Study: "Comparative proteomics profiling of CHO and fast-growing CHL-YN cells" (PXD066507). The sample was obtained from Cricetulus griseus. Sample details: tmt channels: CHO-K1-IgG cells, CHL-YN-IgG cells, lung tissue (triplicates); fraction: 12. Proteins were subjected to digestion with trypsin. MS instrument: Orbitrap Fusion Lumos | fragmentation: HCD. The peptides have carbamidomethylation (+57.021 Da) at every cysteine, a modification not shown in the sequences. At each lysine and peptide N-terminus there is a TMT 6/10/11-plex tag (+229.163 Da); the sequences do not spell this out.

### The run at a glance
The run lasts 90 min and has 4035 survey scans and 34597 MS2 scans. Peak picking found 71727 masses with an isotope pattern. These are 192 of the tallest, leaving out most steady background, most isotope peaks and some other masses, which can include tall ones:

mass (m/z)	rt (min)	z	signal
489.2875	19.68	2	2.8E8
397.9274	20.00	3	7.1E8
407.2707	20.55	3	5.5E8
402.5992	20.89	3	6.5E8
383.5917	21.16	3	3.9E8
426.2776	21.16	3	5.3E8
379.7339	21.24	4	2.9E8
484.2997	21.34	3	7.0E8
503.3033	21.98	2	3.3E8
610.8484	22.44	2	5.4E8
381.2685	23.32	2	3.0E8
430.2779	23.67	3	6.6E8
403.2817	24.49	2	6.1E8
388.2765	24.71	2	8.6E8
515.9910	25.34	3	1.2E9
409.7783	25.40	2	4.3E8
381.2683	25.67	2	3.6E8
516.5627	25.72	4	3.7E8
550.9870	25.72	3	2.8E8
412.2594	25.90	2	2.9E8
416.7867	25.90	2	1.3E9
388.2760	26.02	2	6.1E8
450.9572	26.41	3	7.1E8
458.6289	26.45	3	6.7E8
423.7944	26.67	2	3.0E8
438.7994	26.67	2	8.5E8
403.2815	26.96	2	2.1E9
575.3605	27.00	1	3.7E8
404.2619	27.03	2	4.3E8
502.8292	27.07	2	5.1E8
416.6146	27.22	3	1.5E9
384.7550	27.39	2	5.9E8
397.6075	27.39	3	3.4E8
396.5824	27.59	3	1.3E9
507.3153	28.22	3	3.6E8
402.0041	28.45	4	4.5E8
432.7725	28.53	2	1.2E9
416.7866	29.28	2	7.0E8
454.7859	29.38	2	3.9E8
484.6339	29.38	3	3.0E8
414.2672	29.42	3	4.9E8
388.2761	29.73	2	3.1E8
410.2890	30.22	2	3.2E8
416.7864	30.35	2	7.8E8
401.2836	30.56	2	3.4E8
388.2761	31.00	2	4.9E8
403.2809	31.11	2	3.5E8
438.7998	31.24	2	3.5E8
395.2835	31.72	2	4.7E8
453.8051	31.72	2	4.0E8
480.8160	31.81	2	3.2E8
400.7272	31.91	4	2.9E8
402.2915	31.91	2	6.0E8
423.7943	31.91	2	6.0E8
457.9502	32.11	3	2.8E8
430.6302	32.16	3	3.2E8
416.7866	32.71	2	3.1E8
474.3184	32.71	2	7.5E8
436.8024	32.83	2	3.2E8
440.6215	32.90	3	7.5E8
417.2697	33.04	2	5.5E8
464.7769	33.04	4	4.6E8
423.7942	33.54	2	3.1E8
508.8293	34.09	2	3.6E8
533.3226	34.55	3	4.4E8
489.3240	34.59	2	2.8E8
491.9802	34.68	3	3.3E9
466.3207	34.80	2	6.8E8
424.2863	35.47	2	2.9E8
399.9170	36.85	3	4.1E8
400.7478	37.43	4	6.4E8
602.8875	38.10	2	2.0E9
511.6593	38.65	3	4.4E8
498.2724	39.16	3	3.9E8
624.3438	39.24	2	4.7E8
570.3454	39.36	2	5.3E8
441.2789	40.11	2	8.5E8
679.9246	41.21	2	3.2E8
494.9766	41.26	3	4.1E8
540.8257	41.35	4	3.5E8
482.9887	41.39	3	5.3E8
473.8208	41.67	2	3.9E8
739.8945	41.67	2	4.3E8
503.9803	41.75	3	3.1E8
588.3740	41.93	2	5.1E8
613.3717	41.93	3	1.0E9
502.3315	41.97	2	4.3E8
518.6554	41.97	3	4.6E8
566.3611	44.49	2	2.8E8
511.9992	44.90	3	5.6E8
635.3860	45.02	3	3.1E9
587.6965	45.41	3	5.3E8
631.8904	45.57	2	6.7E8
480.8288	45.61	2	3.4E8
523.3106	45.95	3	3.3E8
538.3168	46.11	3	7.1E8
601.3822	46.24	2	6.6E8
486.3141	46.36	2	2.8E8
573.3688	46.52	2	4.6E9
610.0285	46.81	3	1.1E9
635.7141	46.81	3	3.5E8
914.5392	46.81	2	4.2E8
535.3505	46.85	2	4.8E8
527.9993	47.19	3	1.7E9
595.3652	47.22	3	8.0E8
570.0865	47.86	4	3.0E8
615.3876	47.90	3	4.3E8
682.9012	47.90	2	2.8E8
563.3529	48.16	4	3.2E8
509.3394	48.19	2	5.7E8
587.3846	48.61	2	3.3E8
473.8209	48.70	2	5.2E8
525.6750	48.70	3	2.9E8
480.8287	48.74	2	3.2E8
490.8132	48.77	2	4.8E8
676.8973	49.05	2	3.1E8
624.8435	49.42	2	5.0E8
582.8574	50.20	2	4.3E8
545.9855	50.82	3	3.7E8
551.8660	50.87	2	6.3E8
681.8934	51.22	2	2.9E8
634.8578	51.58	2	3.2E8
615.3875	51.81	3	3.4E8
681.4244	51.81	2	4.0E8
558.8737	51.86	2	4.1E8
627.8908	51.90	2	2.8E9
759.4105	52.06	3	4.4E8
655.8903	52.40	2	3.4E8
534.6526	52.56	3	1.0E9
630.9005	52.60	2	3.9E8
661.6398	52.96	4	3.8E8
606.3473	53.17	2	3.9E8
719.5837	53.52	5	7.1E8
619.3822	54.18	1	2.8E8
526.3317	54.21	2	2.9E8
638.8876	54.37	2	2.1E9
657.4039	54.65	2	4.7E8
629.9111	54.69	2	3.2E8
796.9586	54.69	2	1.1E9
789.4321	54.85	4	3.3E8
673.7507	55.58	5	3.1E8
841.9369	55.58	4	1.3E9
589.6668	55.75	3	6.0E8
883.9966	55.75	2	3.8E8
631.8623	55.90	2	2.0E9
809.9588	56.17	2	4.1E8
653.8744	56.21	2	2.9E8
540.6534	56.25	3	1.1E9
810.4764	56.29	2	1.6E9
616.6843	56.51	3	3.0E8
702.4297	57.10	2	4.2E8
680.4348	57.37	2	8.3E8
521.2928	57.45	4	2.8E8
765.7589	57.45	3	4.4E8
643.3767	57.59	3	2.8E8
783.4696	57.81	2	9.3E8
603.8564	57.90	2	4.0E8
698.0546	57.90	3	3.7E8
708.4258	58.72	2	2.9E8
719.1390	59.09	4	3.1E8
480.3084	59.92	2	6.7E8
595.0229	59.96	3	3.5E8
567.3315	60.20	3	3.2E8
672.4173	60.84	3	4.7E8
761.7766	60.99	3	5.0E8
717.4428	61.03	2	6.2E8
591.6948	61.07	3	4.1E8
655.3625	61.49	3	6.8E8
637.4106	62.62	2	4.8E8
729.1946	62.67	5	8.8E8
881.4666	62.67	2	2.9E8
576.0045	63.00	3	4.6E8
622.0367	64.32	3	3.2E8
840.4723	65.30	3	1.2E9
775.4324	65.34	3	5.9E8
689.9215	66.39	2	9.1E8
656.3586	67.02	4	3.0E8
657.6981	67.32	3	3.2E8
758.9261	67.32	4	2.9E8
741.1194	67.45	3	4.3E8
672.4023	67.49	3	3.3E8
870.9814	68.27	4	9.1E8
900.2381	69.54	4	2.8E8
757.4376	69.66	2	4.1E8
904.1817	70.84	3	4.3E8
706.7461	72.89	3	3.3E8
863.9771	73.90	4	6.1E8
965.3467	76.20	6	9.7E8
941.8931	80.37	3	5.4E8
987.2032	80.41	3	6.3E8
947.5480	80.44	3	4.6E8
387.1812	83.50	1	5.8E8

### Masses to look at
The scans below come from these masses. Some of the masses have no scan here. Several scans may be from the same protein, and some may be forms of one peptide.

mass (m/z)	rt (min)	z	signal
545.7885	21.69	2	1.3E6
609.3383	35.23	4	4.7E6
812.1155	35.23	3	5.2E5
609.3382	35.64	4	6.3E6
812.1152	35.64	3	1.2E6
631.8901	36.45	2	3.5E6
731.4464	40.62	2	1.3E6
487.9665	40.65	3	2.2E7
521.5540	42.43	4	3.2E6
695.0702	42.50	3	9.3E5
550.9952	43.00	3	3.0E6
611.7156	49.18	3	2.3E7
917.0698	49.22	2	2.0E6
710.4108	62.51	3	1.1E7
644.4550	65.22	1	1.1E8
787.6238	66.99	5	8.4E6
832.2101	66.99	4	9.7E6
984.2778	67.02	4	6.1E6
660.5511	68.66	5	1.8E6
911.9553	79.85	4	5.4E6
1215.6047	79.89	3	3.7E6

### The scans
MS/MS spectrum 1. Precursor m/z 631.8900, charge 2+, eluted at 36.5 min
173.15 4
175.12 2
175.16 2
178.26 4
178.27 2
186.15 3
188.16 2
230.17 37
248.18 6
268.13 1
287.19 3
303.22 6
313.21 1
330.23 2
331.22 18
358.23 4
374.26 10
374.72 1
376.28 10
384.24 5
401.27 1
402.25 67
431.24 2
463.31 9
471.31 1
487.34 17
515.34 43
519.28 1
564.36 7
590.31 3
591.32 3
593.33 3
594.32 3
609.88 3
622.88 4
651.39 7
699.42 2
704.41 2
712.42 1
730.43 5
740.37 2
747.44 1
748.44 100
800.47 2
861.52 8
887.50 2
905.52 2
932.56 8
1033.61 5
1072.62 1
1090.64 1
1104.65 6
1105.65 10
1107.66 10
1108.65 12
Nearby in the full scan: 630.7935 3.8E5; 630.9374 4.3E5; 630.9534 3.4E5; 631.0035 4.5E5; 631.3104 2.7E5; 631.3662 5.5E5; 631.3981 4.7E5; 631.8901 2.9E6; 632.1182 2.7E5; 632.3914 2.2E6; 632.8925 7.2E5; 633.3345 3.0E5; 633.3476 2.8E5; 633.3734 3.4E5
What each peak is: 376.28 y1; 463.31 y2; 564.36 y3; 651.39 y4; 748.44 y5; 374.72 y5^2; 861.52 y6; 932.56 y7; 331.22 b1; 402.25 b2; 515.34 b3; 699.42 b5; 800.47 b6; 887.50 b7; 730.43 y5-H2O; 384.24 b2-H2O; 303.22 a1; 374.26 a2; 487.34 a3; 622.88 p-H2O^2; 230.17 tag ion
Top candidate: TAIPSTSK, high
Protein: Protein MANBAL isoform X1 (Manbal, A0A9J7K719)

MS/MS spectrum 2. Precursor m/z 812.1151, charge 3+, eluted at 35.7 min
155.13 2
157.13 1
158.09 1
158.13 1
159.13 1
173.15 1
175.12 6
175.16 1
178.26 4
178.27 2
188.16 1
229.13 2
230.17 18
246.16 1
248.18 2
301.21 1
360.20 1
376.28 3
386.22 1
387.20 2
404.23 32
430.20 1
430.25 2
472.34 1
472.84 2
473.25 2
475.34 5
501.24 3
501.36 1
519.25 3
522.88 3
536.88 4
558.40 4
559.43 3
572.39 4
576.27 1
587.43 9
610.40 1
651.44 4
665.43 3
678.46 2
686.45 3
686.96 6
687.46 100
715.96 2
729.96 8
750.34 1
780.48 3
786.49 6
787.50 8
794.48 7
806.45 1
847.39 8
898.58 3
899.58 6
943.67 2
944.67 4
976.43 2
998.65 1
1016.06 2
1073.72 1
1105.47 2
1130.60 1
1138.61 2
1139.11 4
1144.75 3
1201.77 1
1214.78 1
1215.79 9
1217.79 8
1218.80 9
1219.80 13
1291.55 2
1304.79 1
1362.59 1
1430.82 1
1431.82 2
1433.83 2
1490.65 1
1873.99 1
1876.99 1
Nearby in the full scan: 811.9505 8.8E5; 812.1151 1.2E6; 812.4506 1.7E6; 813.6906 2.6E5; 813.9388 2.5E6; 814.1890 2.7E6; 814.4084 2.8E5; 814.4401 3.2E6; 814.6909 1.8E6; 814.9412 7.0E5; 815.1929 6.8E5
What each peak is: 175.12 y1; 246.16 y2; 404.23 y4; 519.25 y5; 576.27 y6; 750.34 y8; 847.39 y9; 976.43 y10; 1105.47 y11; 1291.55 y12; 1362.59 y13; 1490.65 y15; 587.43 b1; 472.84 b2^2; 501.36 b3^2; 536.88 b4^2; 572.39 b5^2; 665.43 b6^2; 729.96 b7^2; 794.48 b8^2; 1016.06 b13^2; 158.09 y1-NH3; 229.13 y2-NH3; 386.22 y4-H2O; 387.20 y4-NH3; 501.24 y5-H2O; 559.43 a1; 806.45 p-NH3^3; 230.17 tag ion
Top candidate: KKGAAWEEPSSGN(+0.98)GTAR, high
Protein: Protein RCC2 (Rcc2, A0A3L7I8Y1)

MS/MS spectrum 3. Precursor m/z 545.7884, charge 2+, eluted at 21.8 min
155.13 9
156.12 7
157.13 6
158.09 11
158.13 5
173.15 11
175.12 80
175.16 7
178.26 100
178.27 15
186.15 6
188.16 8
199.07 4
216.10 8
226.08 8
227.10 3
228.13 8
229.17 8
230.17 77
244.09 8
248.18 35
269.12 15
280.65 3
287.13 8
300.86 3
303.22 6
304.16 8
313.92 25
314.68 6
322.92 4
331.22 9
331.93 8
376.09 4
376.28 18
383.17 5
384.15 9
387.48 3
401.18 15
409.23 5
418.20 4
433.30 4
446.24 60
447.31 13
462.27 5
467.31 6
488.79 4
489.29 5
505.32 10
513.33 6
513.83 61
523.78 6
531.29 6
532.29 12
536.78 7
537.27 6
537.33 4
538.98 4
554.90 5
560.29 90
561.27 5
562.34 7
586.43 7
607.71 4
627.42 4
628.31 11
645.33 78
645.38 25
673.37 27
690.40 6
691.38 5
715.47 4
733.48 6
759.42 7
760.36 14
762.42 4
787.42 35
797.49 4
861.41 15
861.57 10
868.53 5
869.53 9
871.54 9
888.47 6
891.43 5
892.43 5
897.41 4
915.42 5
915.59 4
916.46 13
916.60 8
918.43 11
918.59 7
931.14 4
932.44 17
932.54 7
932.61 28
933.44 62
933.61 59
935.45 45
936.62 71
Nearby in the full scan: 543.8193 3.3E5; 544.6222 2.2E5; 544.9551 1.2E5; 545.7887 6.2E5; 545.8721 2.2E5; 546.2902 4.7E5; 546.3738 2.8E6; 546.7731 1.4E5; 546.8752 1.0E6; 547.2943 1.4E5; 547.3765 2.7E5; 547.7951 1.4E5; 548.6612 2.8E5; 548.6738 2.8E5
What each peak is: 175.12 y1; 304.16 y2; 418.20 y3; 531.29 y4; 645.33 y5; 760.36 y6; 331.22 b1; 446.24 b2; 560.29 b3; 673.37 b4; 787.42 b5; 916.46 b6; 158.09 y1-NH3; 287.13 y2-NH3; 401.18 y3-NH3; 628.31 y5-NH3; 303.22 a1; 532.29 a3; 645.38 a4; 759.42 a5; 888.47 a6; 536.78 p-H2O^2; 537.27 p-NH3^2; 230.17 tag ion
Top candidate: TDNINER, high
Protein: Intersectin-2 isoform X1 (Itsn2, A0A9J7JX91)

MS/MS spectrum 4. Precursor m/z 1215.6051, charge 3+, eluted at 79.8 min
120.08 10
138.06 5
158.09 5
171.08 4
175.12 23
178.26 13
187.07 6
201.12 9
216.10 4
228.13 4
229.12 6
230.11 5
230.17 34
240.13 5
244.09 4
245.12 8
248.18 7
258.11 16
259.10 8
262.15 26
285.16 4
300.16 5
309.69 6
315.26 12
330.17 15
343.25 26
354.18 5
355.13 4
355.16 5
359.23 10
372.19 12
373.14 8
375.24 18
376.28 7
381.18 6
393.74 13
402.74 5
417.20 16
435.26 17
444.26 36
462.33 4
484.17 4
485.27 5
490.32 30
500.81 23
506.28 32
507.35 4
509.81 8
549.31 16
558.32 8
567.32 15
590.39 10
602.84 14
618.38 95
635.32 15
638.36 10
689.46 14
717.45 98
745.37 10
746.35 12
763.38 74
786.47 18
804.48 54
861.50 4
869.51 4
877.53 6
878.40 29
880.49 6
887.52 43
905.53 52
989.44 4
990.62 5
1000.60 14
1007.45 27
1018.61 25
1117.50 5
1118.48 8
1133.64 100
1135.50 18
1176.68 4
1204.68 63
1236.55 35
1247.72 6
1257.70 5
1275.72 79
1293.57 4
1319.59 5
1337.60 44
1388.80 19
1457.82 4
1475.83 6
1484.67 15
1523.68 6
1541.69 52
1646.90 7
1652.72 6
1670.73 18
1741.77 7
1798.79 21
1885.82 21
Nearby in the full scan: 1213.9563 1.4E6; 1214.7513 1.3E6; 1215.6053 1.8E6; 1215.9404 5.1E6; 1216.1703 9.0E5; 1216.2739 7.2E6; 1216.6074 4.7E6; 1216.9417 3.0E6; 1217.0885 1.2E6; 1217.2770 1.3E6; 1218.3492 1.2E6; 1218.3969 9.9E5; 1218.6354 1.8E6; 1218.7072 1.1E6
What each peak is: 175.12 y1; 262.15 y2; 375.24 y3; 506.28 y4; 635.32 y5; 763.38 y6; 878.40 y7; 1007.45 y8; 1135.50 y9; 1236.55 y10; 1337.60 y11; 1484.67 y12; 1541.69 y13; 1670.73 y14; 1741.77 y15; 1798.79 y16; 1885.82 y17; 343.25 b1; 490.32 b2; 618.38 b3; 717.45 b4; 804.48 b5; 905.53 b6; 1018.61 b7; 1133.64 b8; 1204.68 b9; 1275.72 b10; 1388.80 b11; 1475.83 b12; 1646.90 b14; 158.09 y1-NH3; 245.12 y2-NH3; 745.37 y6-H2O; 746.35 y6-NH3; 989.44 y8-H2O; 1117.50 y9-H2O; 1118.48 y9-NH3; 1319.59 y11-H2O; 1523.68 y13-H2O; 1652.72 y14-H2O; 786.47 b5-H2O; 887.52 b6-H2O; 1000.60 b7-H2O; 1257.70 b10-H2O; 1457.82 b12-H2O; 315.26 a1; 462.33 a2; 590.39 a3; 689.46 a4; 877.53 a6; 990.62 a7; 1176.68 a9; 1247.72 a10; 187.07 internal DA; 201.12 internal LS; 216.10 internal SGA; 228.13 internal QV; 229.12 internal LD; 230.11 internal TQ; 244.09 internal DQ; 258.11 internal QE; 259.10 internal SGN; 285.16 internal GNL; 300.16 internal LDA; 330.17 internal TLD; 355.13 internal QED-H2O; 372.19 internal LSGN; 373.14 internal QED; 417.20 internal STLD; 120.08 imm(F); 230.17 tag ion
Top candidate: LFQVSTLDAALSGNLSGAEGFTTQEDQEMLSR, high
Protein: DNA replication licensing factor MCM5 (Mcm5, A0A9J7FTT2)

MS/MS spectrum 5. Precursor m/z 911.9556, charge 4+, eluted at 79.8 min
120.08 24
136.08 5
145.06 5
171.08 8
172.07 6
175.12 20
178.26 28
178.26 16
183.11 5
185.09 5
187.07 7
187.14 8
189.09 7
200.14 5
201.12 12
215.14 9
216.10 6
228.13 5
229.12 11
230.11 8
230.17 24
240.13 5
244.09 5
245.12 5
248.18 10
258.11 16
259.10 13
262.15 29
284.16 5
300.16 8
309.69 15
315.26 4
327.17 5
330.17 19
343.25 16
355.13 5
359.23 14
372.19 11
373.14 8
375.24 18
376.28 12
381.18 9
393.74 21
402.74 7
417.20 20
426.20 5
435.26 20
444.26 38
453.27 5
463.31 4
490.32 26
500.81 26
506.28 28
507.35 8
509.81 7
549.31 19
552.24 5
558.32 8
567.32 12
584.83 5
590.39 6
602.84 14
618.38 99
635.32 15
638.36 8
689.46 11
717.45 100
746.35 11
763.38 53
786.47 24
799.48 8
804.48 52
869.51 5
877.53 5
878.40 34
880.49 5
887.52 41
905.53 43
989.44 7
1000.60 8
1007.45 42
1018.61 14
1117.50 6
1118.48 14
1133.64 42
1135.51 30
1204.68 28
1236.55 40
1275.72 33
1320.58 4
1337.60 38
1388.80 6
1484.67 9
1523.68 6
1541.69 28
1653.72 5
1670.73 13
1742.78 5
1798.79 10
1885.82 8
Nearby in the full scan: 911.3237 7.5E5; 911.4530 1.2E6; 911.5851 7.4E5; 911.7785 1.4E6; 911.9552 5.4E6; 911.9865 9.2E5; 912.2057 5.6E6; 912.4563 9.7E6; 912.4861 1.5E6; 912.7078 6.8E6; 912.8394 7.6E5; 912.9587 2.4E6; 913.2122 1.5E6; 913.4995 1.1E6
Same neutral mass as scan 4, at another charge and at about the same time. Recurring here: that scan's y9, y10, y11, y12, y13, y14, y16 and y17.
What each peak is: 175.12 y1; 262.15 y2; 375.24 y3; 506.28 y4; 635.32 y5; 763.38 y6; 878.40 y7; 1007.45 y8; 1135.51 y9; 1236.55 y10; 1337.60 y11; 1484.67 y12; 1541.69 y13; 1670.73 y14; 1798.79 y16; 1885.82 y17; 343.25 b1; 490.32 b2; 618.38 b3; 717.45 b4; 804.48 b5; 905.53 b6; 1018.61 b7; 1133.64 b8; 1204.68 b9; 1275.72 b10; 1388.80 b11; 245.12 y2-NH3; 746.35 y6-NH3; 989.44 y8-H2O; 1117.50 y9-H2O; 1118.48 y9-NH3; 1320.58 y11-NH3; 1523.68 y13-H2O; 786.47 b5-H2O; 887.52 b6-H2O; 1000.60 b7-H2O; 315.26 a1; 590.39 a3; 689.46 a4; 877.53 a6; 145.06 internal SG; 171.08 internal ST-H2O; 172.07 internal GN; 183.11 internal LS-H2O; 187.07 internal DA; 187.14 internal TL-CO; 189.09 internal ST; 200.14 internal QV-CO; 201.12 internal LS; 215.14 internal TL; 216.10 internal SGA; 228.13 internal QV; 229.12 internal LD; 230.11 internal TQ; 244.09 internal DQ; 258.11 internal QE; 259.10 internal SGN; 300.16 internal LDA; 330.17 internal TLD; 355.13 internal QED-H2O; 372.19 internal LSGN; 373.14 internal QED; 417.20 internal STLD; 120.08 imm(F); 230.17 tag ion
Top candidate: LFQVSTLDAALSGNLSGAEGFTTQEDQEMLSR, high
Protein: DNA replication licensing factor MCM5 (Mcm5, A0A9J7FTT2)

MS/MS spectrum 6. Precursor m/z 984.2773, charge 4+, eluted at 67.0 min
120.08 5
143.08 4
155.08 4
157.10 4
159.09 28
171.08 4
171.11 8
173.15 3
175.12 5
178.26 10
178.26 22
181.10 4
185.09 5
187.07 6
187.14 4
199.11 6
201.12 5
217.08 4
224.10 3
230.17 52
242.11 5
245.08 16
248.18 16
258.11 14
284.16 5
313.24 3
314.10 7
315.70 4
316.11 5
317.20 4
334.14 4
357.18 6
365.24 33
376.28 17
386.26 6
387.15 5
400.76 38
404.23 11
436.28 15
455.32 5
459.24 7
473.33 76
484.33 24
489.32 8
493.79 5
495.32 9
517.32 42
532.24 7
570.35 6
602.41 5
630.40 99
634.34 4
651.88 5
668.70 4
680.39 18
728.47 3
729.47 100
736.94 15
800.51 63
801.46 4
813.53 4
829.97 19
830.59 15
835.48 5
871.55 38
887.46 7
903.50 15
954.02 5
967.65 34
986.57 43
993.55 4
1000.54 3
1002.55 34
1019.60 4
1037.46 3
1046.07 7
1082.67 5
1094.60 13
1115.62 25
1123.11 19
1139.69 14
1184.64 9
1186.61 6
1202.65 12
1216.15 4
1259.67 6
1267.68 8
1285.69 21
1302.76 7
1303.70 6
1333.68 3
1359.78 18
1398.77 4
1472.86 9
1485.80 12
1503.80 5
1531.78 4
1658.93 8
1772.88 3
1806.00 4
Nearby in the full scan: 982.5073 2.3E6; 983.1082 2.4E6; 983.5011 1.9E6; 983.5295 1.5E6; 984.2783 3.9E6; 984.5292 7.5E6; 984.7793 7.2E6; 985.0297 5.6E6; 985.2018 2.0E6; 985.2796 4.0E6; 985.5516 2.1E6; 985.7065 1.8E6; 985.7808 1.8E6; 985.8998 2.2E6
What each peak is: 376.28 y1; 473.33 y2; 830.59 y3; 967.65 y4; 484.33 y4^2; 1082.67 y5; 1139.69 y6; 570.35 y6^2; 1302.76 y7; 651.88 y7^2; 1359.78 y8; 680.39 y8^2; 1472.86 y9; 736.94 y9^2; 801.46 y10^2; 1658.93 y11; 829.97 y11^2; 1806.00 y12; 903.50 y12^2; 954.02 y13^2; 1002.55 y14^2; 668.70 y14^3; 1046.07 y15^2; 1094.60 y16^2; 1123.11 y17^2; 1216.15 y18^2; 1259.67 y19^2; 317.20 b1; 404.23 b2; 517.32 b3; 630.40 b4; 729.47 b5; 800.51 b6; 871.55 b7; 986.57 b8; 1115.62 b9; 1202.65 b10; 1303.70 b11; 1503.80 b13; 455.32 y2-H2O; 993.55 y14-H2O^2; 1184.64 b10-H2O; 1285.69 b11-H2O; 1398.77 b12-H2O; 1485.80 b13-H2O; 489.32 a3; 602.41 a4; 143.08 internal AA; 155.08 internal GP; 157.10 internal PS-CO; 171.11 internal VA; 181.10 internal PT-H2O; 185.09 internal PS; 187.07 internal AD; 199.11 internal PT; 201.12 internal SI; 217.08 internal ES; 224.10 internal GPS-H2O; 242.11 internal GPS; 245.08 internal DE; 258.11 internal AAD; 316.11 internal ADE; 334.14 internal FGE; 357.18 internal VAAD; 387.15 internal AADE; 495.32 internal HK; 532.24 internal PTFGE; 120.08 imm(F); 159.09 imm(W); 230.17 tag ion
Top candidate: SSIIVAADESTISWGPSPTFGELGYGDHKPK, high
Protein: Protein RCC2 (Rcc2, A0A3L7I8Y1)

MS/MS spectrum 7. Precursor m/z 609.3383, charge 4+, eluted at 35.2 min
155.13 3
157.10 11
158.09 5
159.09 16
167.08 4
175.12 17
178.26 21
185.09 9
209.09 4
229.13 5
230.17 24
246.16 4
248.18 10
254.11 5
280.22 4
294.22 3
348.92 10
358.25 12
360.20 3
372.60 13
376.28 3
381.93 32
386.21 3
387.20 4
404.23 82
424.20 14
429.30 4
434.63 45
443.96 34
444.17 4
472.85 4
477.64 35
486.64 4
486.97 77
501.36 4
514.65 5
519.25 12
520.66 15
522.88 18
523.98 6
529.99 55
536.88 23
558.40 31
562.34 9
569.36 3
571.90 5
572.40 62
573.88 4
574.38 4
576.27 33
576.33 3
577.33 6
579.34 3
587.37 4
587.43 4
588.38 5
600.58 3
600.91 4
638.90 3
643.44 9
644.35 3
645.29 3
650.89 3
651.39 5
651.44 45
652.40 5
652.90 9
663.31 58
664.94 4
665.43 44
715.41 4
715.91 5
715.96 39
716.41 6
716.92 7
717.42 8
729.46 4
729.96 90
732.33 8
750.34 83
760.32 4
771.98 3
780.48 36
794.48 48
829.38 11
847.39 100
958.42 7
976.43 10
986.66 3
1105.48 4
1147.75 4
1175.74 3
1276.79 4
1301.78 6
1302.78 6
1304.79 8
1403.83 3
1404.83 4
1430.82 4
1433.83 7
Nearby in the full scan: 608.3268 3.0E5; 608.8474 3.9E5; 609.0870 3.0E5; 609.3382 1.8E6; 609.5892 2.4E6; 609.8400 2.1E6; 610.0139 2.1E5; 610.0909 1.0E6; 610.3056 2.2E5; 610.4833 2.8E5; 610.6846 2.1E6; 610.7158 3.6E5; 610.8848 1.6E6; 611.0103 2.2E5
Same neutral mass as scan 2, in a different charge state. Shared peaks include that scan's y2, y4, y5, y6, y8, y9, y10 and y11.
What each peak is: 175.12 y1; 246.16 y2; 404.23 y4; 519.25 y5; 576.27 y6; 663.31 y7; 750.34 y8; 847.39 y9; 424.20 y9^2; 976.43 y10; 1105.48 y11; 587.43 b1; 294.22 b1^2; 472.85 b2^2; 501.36 b3^2; 536.88 b4^2; 358.25 b4^3; 572.40 b5^2; 381.93 b5^3; 665.43 b6^2; 443.96 b6^3; 729.96 b7^2; 486.97 b7^3; 794.48 b8^2; 529.99 b8^3; 562.34 b9^3; 158.09 y1-NH3; 229.13 y2-NH3; 386.21 y4-H2O; 387.20 y4-NH3; 645.29 y7-H2O; 732.33 y8-H2O; 829.38 y9-H2O; 958.42 y10-H2O; 157.10 internal PS-CO; 167.08 internal PS-H2O; 185.09 internal PS; 444.17 internal PSSGN(+0.98); 159.09 imm(W); 230.17 tag ion
Top candidate: KKGAAWEEPSSGN(+0.98)GTAR, high
Protein: Protein RCC2 (Rcc2, A0A3L7I8Y1)

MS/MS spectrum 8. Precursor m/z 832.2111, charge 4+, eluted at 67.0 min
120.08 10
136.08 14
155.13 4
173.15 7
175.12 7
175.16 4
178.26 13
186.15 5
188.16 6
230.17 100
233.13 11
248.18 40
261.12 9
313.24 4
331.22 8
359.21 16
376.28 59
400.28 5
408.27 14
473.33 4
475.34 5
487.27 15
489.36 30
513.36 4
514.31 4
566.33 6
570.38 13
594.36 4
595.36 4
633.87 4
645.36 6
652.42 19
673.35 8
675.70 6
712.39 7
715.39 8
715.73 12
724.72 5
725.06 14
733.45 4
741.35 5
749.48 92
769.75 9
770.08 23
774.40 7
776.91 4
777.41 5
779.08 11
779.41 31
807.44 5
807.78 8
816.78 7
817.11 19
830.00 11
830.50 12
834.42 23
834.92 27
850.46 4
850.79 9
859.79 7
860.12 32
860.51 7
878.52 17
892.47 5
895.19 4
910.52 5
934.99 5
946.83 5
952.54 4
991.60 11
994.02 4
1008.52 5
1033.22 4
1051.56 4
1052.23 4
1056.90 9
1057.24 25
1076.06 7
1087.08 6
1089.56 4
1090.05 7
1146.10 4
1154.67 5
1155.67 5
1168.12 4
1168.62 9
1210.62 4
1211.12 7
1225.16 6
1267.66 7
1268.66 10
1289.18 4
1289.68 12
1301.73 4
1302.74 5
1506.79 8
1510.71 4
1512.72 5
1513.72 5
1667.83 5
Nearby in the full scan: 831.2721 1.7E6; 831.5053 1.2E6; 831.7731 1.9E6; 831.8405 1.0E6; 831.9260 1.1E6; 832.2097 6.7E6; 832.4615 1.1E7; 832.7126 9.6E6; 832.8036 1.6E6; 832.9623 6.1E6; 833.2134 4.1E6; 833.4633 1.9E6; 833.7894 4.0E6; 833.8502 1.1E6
What each peak is: 376.28 y1; 489.36 y2; 652.42 y3; 749.48 y4; 878.52 y5; 991.60 y6; 1154.67 y7; 1301.73 y8; 830.00 y9^2; 359.21 b1; 487.27 b2; 673.35 b3; 774.40 b4; 566.33 b5^2; 712.39 b7^2; 776.91 b8^2; 1667.83 b9; 834.42 b9^2; 675.70 b10^3; 724.72 b11^3; 1168.12 b12^2; 779.08 b12^3; 816.78 b13^3; 1289.18 b14^2; 859.79 b14^3; 860.51 y5-H2O; 331.22 a1; 645.36 a3; 779.41 internal KYEE; 120.08 imm(F); 136.08 imm(Y); 230.17 tag ion; 777.41 b8^2 isotope; 817.11 b13^3 isotope; 830.50 y9^2 isotope; 834.92 b9^2 isotope; 1155.67 y7 isotope; 1168.62 b12^2 isotope; 1289.68 b14^2 isotope; 1302.74 y8 isotope
Top candidate: EQWTKYEEDKFYLEPYLK, high
Protein: Cytochrome b-c1 complex subunit 7 (LOC100762374, A0A8C2MX17)

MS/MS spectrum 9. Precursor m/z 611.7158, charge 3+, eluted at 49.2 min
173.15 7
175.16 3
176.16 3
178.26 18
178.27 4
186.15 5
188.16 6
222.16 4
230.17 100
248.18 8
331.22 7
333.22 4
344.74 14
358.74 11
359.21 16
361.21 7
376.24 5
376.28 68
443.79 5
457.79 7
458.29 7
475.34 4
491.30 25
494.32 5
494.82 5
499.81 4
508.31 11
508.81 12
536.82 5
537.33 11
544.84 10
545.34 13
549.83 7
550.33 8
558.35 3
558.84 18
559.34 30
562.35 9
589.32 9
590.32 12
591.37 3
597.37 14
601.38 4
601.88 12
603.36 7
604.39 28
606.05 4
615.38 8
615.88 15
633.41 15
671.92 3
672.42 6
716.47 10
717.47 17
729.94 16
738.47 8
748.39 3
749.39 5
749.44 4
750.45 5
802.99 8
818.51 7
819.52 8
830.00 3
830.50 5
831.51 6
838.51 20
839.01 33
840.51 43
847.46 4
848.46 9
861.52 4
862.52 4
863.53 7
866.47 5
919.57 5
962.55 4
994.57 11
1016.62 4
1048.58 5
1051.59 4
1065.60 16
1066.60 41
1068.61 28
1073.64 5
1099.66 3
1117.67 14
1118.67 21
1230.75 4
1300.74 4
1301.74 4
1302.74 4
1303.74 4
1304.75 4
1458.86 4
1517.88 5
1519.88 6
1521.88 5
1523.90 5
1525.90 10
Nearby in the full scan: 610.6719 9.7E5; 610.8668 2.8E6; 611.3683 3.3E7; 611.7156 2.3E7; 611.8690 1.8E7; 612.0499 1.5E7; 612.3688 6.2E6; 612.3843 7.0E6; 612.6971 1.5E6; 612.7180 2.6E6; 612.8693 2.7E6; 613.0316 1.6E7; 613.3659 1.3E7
What each peak is: 376.28 y1; 491.30 y2; 604.39 y3; 717.47 y4; 818.51 y5; 919.57 y6; 1117.67 y8; 559.34 y8^2; 359.21 b1; 716.47 b2; 358.74 b2^2; 457.79 b4^2; 508.31 b5^2; 558.84 b6^2; 615.38 b7^2; 671.92 b8^2; 549.83 b6-H2O^2; 331.22 a1; 230.17 tag ion; 458.29 b4^2 isotope; 508.81 b5^2 isotope; 550.33 b6-H2O^2 isotope
Top candidate: EKPTTTLLDK, high
Protein: Interleukin enhancer-binding factor 3 isoform X1 (Ilf3, A0A9J7FV24)

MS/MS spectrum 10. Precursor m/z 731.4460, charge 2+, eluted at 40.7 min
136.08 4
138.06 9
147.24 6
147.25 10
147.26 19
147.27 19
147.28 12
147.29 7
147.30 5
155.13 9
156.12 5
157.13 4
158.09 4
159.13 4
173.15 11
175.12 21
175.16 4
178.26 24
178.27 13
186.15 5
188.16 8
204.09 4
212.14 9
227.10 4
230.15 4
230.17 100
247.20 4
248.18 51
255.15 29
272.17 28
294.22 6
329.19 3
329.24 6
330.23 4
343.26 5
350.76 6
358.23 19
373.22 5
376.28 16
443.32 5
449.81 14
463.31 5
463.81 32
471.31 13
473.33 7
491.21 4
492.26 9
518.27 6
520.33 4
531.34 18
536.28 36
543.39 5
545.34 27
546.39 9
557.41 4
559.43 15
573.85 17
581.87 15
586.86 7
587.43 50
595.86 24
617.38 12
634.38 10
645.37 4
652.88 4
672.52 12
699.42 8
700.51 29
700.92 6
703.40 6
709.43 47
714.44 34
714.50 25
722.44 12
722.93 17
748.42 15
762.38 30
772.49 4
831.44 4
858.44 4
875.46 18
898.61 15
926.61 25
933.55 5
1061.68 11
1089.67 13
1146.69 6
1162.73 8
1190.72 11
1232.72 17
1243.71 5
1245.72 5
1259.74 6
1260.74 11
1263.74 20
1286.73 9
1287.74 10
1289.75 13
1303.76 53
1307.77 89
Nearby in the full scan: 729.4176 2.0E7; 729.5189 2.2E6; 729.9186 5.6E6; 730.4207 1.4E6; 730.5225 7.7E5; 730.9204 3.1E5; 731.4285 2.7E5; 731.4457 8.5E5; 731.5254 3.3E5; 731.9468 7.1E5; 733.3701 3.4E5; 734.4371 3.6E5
What each peak is: 175.12 y1; 272.17 y2; 373.22 y3; 536.28 y4; 762.38 y6; 875.46 y7; 587.43 b1; 700.51 b2; 926.61 b4; 463.81 b4^2; 1089.67 b5; 545.34 b5^2; 1190.72 b6; 595.86 b6^2; 158.09 y1-NH3; 255.15 y2-NH3; 518.27 y4-H2O; 858.44 y7-NH3; 586.86 b6-H2O^2; 559.43 a1; 672.52 a2; 898.61 a4; 1061.68 a5; 1162.73 a6; 722.44 p-H2O^2; 722.93 p-NH3^2; 491.21 internal PEYT; 136.08 imm(Y); 230.17 tag ion
Top candidate: KLPEYTPR, high
Protein: Protein RCC2 (Rcc2, A0A3L7I8Y1)

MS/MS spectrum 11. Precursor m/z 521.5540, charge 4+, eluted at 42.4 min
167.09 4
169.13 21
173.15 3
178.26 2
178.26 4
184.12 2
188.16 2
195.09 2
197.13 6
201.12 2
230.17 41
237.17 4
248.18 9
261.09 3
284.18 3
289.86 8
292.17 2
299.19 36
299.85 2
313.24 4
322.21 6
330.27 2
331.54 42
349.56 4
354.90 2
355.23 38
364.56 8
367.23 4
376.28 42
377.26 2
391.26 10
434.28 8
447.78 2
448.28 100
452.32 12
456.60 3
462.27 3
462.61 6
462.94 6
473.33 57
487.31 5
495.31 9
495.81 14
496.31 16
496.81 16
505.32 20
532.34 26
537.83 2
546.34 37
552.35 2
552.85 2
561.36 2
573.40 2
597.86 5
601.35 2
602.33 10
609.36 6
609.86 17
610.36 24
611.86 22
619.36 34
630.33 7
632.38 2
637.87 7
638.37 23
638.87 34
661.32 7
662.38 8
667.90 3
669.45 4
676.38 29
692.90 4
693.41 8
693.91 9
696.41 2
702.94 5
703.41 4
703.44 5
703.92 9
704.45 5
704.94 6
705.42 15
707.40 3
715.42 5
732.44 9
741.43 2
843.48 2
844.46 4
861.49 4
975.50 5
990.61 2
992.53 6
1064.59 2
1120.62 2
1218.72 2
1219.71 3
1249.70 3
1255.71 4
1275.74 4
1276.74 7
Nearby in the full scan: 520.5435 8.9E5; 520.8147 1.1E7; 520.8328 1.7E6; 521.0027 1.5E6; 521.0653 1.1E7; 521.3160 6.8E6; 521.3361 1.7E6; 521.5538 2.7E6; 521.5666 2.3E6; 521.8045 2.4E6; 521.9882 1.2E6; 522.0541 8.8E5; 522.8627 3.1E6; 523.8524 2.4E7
What each peak is: 376.28 y1; 505.32 y2; 619.36 y3; 732.44 y4; 861.49 y5; 992.53 y6; 367.23 b1; 184.12 b1^2; 391.26 b3^2; 448.28 b4^2; 299.19 b4^3; 496.81 b5^2; 331.54 b5^3; 546.34 b6^2; 364.56 b6^3; 611.86 b7^2; 676.38 b8^2; 487.31 y2-H2O; 601.35 y3-H2O; 602.33 y3-NH3; 715.42 y4-NH3; 843.48 y5-H2O; 844.46 y5-NH3; 975.50 y6-NH3; 537.83 b6-NH3^2; 169.13 internal PV-CO; 197.13 internal PV; 261.09 internal ME; 230.17 tag ion
Top candidate: HGKNPVMELNEK, high
Protein: Interleukin enhancer-binding factor 3 isoform X1 (Ilf3, A0A9J7FV24)

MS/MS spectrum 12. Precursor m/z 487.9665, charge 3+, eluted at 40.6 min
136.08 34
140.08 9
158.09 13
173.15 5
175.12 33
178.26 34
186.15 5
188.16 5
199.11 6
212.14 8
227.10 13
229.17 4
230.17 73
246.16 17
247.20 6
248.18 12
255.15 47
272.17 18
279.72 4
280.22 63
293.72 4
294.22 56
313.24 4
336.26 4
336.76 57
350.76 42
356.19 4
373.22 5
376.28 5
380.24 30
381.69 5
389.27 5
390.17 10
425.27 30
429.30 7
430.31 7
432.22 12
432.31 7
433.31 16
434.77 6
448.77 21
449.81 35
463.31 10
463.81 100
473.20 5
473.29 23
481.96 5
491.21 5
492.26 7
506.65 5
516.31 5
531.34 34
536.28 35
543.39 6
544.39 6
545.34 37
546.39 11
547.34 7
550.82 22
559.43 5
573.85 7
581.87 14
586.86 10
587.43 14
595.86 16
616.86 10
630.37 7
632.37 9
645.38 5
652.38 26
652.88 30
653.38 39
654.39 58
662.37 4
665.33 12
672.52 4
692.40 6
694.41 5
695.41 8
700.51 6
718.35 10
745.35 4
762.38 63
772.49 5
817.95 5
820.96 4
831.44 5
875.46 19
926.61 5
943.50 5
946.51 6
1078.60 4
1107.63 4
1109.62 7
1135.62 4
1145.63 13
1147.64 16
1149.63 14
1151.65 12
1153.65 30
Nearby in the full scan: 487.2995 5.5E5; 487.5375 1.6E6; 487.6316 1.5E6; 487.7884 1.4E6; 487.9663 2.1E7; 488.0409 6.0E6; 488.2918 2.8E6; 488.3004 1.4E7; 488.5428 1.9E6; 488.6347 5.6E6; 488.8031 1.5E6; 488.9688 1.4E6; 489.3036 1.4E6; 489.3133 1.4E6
The same neutral mass as scan 10, at another charge and at about the same time. Shared peaks include that scan's b5^2, b6^2, y1, y2, y3, y4, y6 and y7.
What each peak is: 175.12 y1; 272.17 y2; 373.22 y3; 536.28 y4; 665.33 y5; 762.38 y6; 381.69 y6^2; 875.46 y7; 587.43 b1; 294.22 b1^2; 700.51 b2; 350.76 b2^2; 926.61 b4; 463.81 b4^2; 545.34 b5^2; 595.86 b6^2; 158.09 y1-NH3; 255.15 y2-NH3; 356.19 y3-NH3; 745.35 y6-NH3; 586.86 b6-H2O^2; 559.43 a1; 672.52 a2; 481.96 p-H2O^3; 390.17 internal PEY; 491.21 internal PEYT; 136.08 imm(Y); 230.17 tag ion
Top candidate: KLPEYTPR, high
Protein: Protein RCC2 (Rcc2, A0A3L7I8Y1)

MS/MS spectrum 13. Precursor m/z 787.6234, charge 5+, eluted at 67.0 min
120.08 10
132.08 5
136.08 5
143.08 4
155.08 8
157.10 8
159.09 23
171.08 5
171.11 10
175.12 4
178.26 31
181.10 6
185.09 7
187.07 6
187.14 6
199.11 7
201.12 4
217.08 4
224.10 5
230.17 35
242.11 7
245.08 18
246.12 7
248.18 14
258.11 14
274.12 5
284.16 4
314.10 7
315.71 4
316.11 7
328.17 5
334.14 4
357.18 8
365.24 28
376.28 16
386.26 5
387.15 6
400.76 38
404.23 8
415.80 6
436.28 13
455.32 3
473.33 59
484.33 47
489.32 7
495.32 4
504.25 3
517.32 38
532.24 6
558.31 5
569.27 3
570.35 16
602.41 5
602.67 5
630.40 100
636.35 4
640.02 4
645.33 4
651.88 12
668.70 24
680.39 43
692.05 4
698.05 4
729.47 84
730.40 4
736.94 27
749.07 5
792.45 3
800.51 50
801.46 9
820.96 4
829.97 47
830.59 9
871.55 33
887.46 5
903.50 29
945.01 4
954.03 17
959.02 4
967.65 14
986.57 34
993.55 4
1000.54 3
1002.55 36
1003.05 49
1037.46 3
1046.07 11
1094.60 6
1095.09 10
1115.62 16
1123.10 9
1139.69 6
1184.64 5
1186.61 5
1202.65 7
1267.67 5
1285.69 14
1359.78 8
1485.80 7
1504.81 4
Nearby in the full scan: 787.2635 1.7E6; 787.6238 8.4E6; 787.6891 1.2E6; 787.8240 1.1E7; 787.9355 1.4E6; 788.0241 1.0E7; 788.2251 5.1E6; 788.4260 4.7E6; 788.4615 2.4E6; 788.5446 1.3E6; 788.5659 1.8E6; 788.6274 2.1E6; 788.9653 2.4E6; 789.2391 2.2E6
Same neutral mass as scan 6, at another charge and at about the same time. Shared peaks include scan 6's y11^2, y12^2, y13^2, y14^2, y14^3, y15^2, y16^2 and y17^2.
What each peak is: 376.28 y1; 473.33 y2; 830.59 y3; 415.80 y3^2; 967.65 y4; 484.33 y4^2; 1139.69 y6; 570.35 y6^2; 651.88 y7^2; 1359.78 y8; 680.39 y8^2; 736.94 y9^2; 801.46 y10^2; 829.97 y11^2; 903.50 y12^2; 602.67 y12^3; 954.03 y13^2; 636.35 y13^3; 1002.55 y14^2; 668.70 y14^3; 1046.07 y15^2; 1094.60 y16^2; 1123.10 y17^2; 749.07 y17^3; 404.23 b2; 517.32 b3; 630.40 b4; 729.47 b5; 800.51 b6; 871.55 b7; 986.57 b8; 1115.62 b9; 1202.65 b10; 455.32 y2-H2O; 792.45 y10-H2O^2; 820.96 y11-H2O^2; 945.01 y13-H2O^2; 993.55 y14-H2O^2; 1184.64 b10-H2O; 1285.69 b11-H2O; 1485.80 b13-H2O; 489.32 a3; 602.41 a4; 143.08 internal AA; 155.08 internal GP; 157.10 internal PS-CO; 171.11 internal VA; 181.10 internal PT-H2O; 185.09 internal PS; 187.07 internal AD; 199.11 internal PT; 201.12 internal SI; 217.08 internal ES; 224.10 internal GPS-H2O; 242.11 internal GPS; 245.08 internal DE; 246.12 internal SW-CO; 258.11 internal AAD; 274.12 internal SW; 316.11 internal ADE; 334.14 internal FGE; 357.18 internal VAAD; 387.15 internal AADE; 495.32 internal HK; 532.24 internal PTFGE; 645.33 internal PTFGEL; 120.08 imm(F); 136.08 imm(Y); 159.09 imm(W); 230.17 tag ion; 1003.05 y14^2 isotope; 1095.09 y16^2 isotope
Top candidate: SSIIVAADESTISWGPSPTFGELGYGDHKPK, high
Protein: Protein RCC2 (Rcc2, A0A3L7I8Y1)

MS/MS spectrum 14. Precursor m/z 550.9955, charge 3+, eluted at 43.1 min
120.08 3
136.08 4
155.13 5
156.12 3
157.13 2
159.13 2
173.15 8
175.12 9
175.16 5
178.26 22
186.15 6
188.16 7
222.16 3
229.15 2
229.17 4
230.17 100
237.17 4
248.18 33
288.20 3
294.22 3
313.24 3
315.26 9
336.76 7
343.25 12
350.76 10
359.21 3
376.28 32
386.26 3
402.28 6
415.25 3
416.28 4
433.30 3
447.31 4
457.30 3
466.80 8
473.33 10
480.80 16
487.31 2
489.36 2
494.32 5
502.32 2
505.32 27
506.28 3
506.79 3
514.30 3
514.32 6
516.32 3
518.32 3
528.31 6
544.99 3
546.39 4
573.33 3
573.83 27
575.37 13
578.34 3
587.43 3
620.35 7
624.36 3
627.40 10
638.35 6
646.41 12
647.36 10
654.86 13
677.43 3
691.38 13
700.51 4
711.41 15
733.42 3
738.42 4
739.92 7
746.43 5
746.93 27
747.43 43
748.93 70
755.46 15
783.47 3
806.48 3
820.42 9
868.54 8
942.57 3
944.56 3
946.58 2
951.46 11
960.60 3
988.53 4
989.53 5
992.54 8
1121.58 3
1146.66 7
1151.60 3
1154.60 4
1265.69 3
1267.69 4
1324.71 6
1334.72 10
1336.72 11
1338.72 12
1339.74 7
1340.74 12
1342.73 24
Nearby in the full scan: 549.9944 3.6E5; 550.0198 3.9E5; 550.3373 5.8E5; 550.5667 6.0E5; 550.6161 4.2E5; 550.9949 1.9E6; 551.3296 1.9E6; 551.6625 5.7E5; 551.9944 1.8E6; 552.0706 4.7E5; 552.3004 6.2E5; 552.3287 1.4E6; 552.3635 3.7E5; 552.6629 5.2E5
What each peak is: 376.28 y1; 505.32 y2; 620.35 y3; 691.38 y4; 820.42 y5; 951.46 y6; 654.86 y7^2; 343.25 b1; 700.51 b2; 350.76 b2^2; 416.28 b3^2; 960.60 b4; 480.80 b4^2; 516.32 b5^2; 1146.66 b6; 573.83 b6^2; 638.35 b7^2; 487.31 y2-H2O; 315.26 a1; 544.99 p-H2O^3; 230.17 tag ion
Top candidate: LKMEADEK, high
Protein: KRR1 small subunit processome component (Krr1, A0A8C2QDP6)

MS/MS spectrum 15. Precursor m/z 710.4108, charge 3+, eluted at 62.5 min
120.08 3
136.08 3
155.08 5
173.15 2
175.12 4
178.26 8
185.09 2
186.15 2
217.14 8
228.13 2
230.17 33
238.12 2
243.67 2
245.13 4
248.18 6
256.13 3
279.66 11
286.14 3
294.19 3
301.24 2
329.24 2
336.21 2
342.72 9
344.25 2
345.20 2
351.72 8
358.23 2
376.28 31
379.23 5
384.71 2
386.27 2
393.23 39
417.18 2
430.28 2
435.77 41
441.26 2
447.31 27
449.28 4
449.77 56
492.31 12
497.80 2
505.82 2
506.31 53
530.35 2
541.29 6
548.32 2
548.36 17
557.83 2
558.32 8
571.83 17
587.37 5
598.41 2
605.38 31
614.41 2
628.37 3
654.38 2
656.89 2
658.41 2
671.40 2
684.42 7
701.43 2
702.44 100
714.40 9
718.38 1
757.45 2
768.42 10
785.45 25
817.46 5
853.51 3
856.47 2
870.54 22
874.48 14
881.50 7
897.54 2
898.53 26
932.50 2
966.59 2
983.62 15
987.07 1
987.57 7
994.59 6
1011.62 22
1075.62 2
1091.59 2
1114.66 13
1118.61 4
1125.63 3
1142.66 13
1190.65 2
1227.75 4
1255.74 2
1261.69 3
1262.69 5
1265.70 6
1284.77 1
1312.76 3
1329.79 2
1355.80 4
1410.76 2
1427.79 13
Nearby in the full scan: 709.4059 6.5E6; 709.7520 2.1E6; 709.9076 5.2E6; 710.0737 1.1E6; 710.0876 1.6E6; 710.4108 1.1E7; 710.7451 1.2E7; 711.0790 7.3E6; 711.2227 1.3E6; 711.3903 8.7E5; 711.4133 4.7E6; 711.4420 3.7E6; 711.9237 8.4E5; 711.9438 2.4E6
What each peak is: 376.28 y1; 447.31 y2; 548.36 y3; 605.38 y4; 702.44 y5; 351.72 y5^2; 817.46 y6; 874.48 y7; 987.57 y8; 1118.61 y9; 386.27 b1; 558.32 b3; 279.66 b3^2; 671.40 b4; 336.21 b4^2; 785.45 b5; 393.23 b5^2; 898.53 b6; 449.77 b6^2; 1011.62 b7; 506.31 b7^2; 1142.66 b8; 571.83 b8^2; 1255.74 b9; 628.37 b9^2; 1312.76 b10; 656.89 b10^2; 1427.79 b11; 714.40 b11^2; 430.28 y2-NH3; 530.35 y3-H2O; 587.37 y4-H2O; 294.19 y4-H2O^2; 684.42 y5-H2O; 342.72 y5-H2O^2; 856.47 y7-H2O; 541.29 b3-NH3; 654.38 b4-NH3; 768.42 b5-NH3; 384.71 b5-NH3^2; 881.50 b6-NH3; 441.26 b6-NH3^2; 994.59 b7-NH3; 497.80 b7-NH3^2; 1125.63 b8-NH3; 1410.76 b11-NH3; 757.45 a5; 870.54 a6; 983.62 a7; 1114.66 a8; 1227.75 a9; 1284.77 a10; 155.08 internal PG; 217.14 internal LM-CO; 228.13 internal IN; 238.12 internal PGT-H2O; 245.13 internal LM; 256.13 internal PGT; 286.14 internal GDI; 417.18 internal MLGD; 230.17 tag ion
Top candidate: RGDINLLMLGDPGTAK, high
Protein: DNA replication licensing factor MCM5 (Mcm5, A0A9J7FTT2)

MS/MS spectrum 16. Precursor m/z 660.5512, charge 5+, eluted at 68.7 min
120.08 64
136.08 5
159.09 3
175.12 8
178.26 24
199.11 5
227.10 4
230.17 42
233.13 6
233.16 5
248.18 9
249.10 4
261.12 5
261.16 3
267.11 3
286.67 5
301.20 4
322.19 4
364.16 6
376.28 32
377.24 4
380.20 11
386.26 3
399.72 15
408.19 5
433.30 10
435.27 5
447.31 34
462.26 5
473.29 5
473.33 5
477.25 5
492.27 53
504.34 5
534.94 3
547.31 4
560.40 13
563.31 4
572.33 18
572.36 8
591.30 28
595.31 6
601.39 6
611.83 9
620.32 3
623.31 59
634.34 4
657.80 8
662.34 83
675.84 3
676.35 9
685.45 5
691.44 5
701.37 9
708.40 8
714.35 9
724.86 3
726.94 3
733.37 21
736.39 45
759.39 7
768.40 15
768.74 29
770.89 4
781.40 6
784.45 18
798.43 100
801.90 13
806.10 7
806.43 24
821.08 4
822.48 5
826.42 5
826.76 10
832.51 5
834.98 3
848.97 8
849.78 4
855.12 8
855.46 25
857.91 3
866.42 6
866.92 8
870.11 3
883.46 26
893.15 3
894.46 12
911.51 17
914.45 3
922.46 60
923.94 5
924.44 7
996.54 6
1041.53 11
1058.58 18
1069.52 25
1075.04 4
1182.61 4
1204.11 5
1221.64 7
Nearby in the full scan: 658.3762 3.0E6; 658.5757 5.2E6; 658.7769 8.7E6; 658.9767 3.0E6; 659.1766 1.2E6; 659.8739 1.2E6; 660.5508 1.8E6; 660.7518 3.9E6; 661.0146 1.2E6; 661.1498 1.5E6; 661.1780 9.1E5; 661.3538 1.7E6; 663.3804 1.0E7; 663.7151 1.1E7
What each peak is: 376.28 y1; 447.31 y2; 560.40 y3; 691.44 y4; 822.48 y5; 547.31 y7^2; 611.83 y8^2; 676.35 y9^2; 733.37 y10^2; 801.90 y11^2; 534.94 y11^3; 866.42 y12^2; 923.94 y13^2; 768.40 y15^3; 806.10 y16^3; 855.12 y17^3; 377.24 b1; 492.27 b2; 623.31 b3; 736.39 b4; 883.46 b5; 996.54 b6; 726.94 b8^2; 784.45 b9^2; 848.97 b10^2; 826.42 b16^3; 870.11 b17^3; 724.86 y10-NH3^2; 857.91 y12-NH3^2; 595.31 a3; 708.40 a4; 572.36 internal VKD; 685.45 internal IVKD; 120.08 imm(F); 230.17 tag ion; 768.74 y15^3 isotope; 826.76 b16^3 isotope; 866.92 y12^2 isotope; 924.44 y13^2 isotope
Top candidate: FDMIFIVKDEHNEERDMMLAK, high
Protein: DNA replication licensing factor MCM5 (Mcm5, A0A9J7FTT2)

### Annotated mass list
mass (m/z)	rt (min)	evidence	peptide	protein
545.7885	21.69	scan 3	TDNINER	Itsn2
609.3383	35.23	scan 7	KKGAAWEEPSSGN(+0.98)GTAR	Rcc2
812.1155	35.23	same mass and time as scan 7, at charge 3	KKGAAWEEPSSGN(+0.98)GTAR	Rcc2
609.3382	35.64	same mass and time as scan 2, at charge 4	KKGAAWEEPSSGN(+0.98)GTAR	Rcc2
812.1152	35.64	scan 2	KKGAAWEEPSSGN(+0.98)GTAR	Rcc2
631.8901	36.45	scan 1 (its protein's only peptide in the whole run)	TAIPSTSK	Manbal (rests on one peptide)
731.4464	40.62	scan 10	KLPEYTPR	Rcc2
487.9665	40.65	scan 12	KLPEYTPR	Rcc2
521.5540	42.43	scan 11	HGKNPVMELNEK	Ilf3
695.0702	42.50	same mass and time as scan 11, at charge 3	HGKNPVMELNEK	Ilf3
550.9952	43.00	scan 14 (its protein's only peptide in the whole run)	LKMEADEK	Krr1 (rests on one peptide)
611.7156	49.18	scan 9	EKPTTTLLDK	Ilf3
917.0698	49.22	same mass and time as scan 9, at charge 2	EKPTTTLLDK	Ilf3
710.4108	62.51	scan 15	RGDINLLMLGDPGTAK	Mcm5
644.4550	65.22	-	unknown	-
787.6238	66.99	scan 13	SSIIVAADESTISWGPSPTFGELGYGDHKPK	Rcc2
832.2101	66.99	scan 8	EQWTKYEEDKFYLEPYLK	Cytochrome b-c1 complex subunit 7 (A0A8C2MX17)
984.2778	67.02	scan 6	SSIIVAADESTISWGPSPTFGELGYGDHKPK	Rcc2
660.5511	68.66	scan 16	FDMIFIVKDEHNEERDMMLAK	Mcm5
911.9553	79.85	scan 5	LFQVSTLDAALSGNLSGAEGFTTQEDQEMLSR	Mcm5
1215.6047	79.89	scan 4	LFQVSTLDAALSGNLSGAEGFTTQEDQEMLSR	Mcm5

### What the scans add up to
- Scans 2, 6, 7, 10, 12 and 13: 3 peptides of Protein RCC2 (Rcc2, A0A3L7I8Y1). These scans cover residues 4-20, 438-468 and 511-518 of its 520 residues.
- Scans 4, 5, 15 and 16: 3 peptides of DNA replication licensing factor MCM5 (Mcm5, A0A9J7FTT2). These scans cover residues 407-422, 549-569 and 678-709 of its 769 residues.
- Scans 9 and 11: 2 peptides of Interleukin enhancer-binding factor 3 isoform X1 (Ilf3, A0A9J7FV24). These scans cover residues 136-145 and 546-557 of its 918 residues.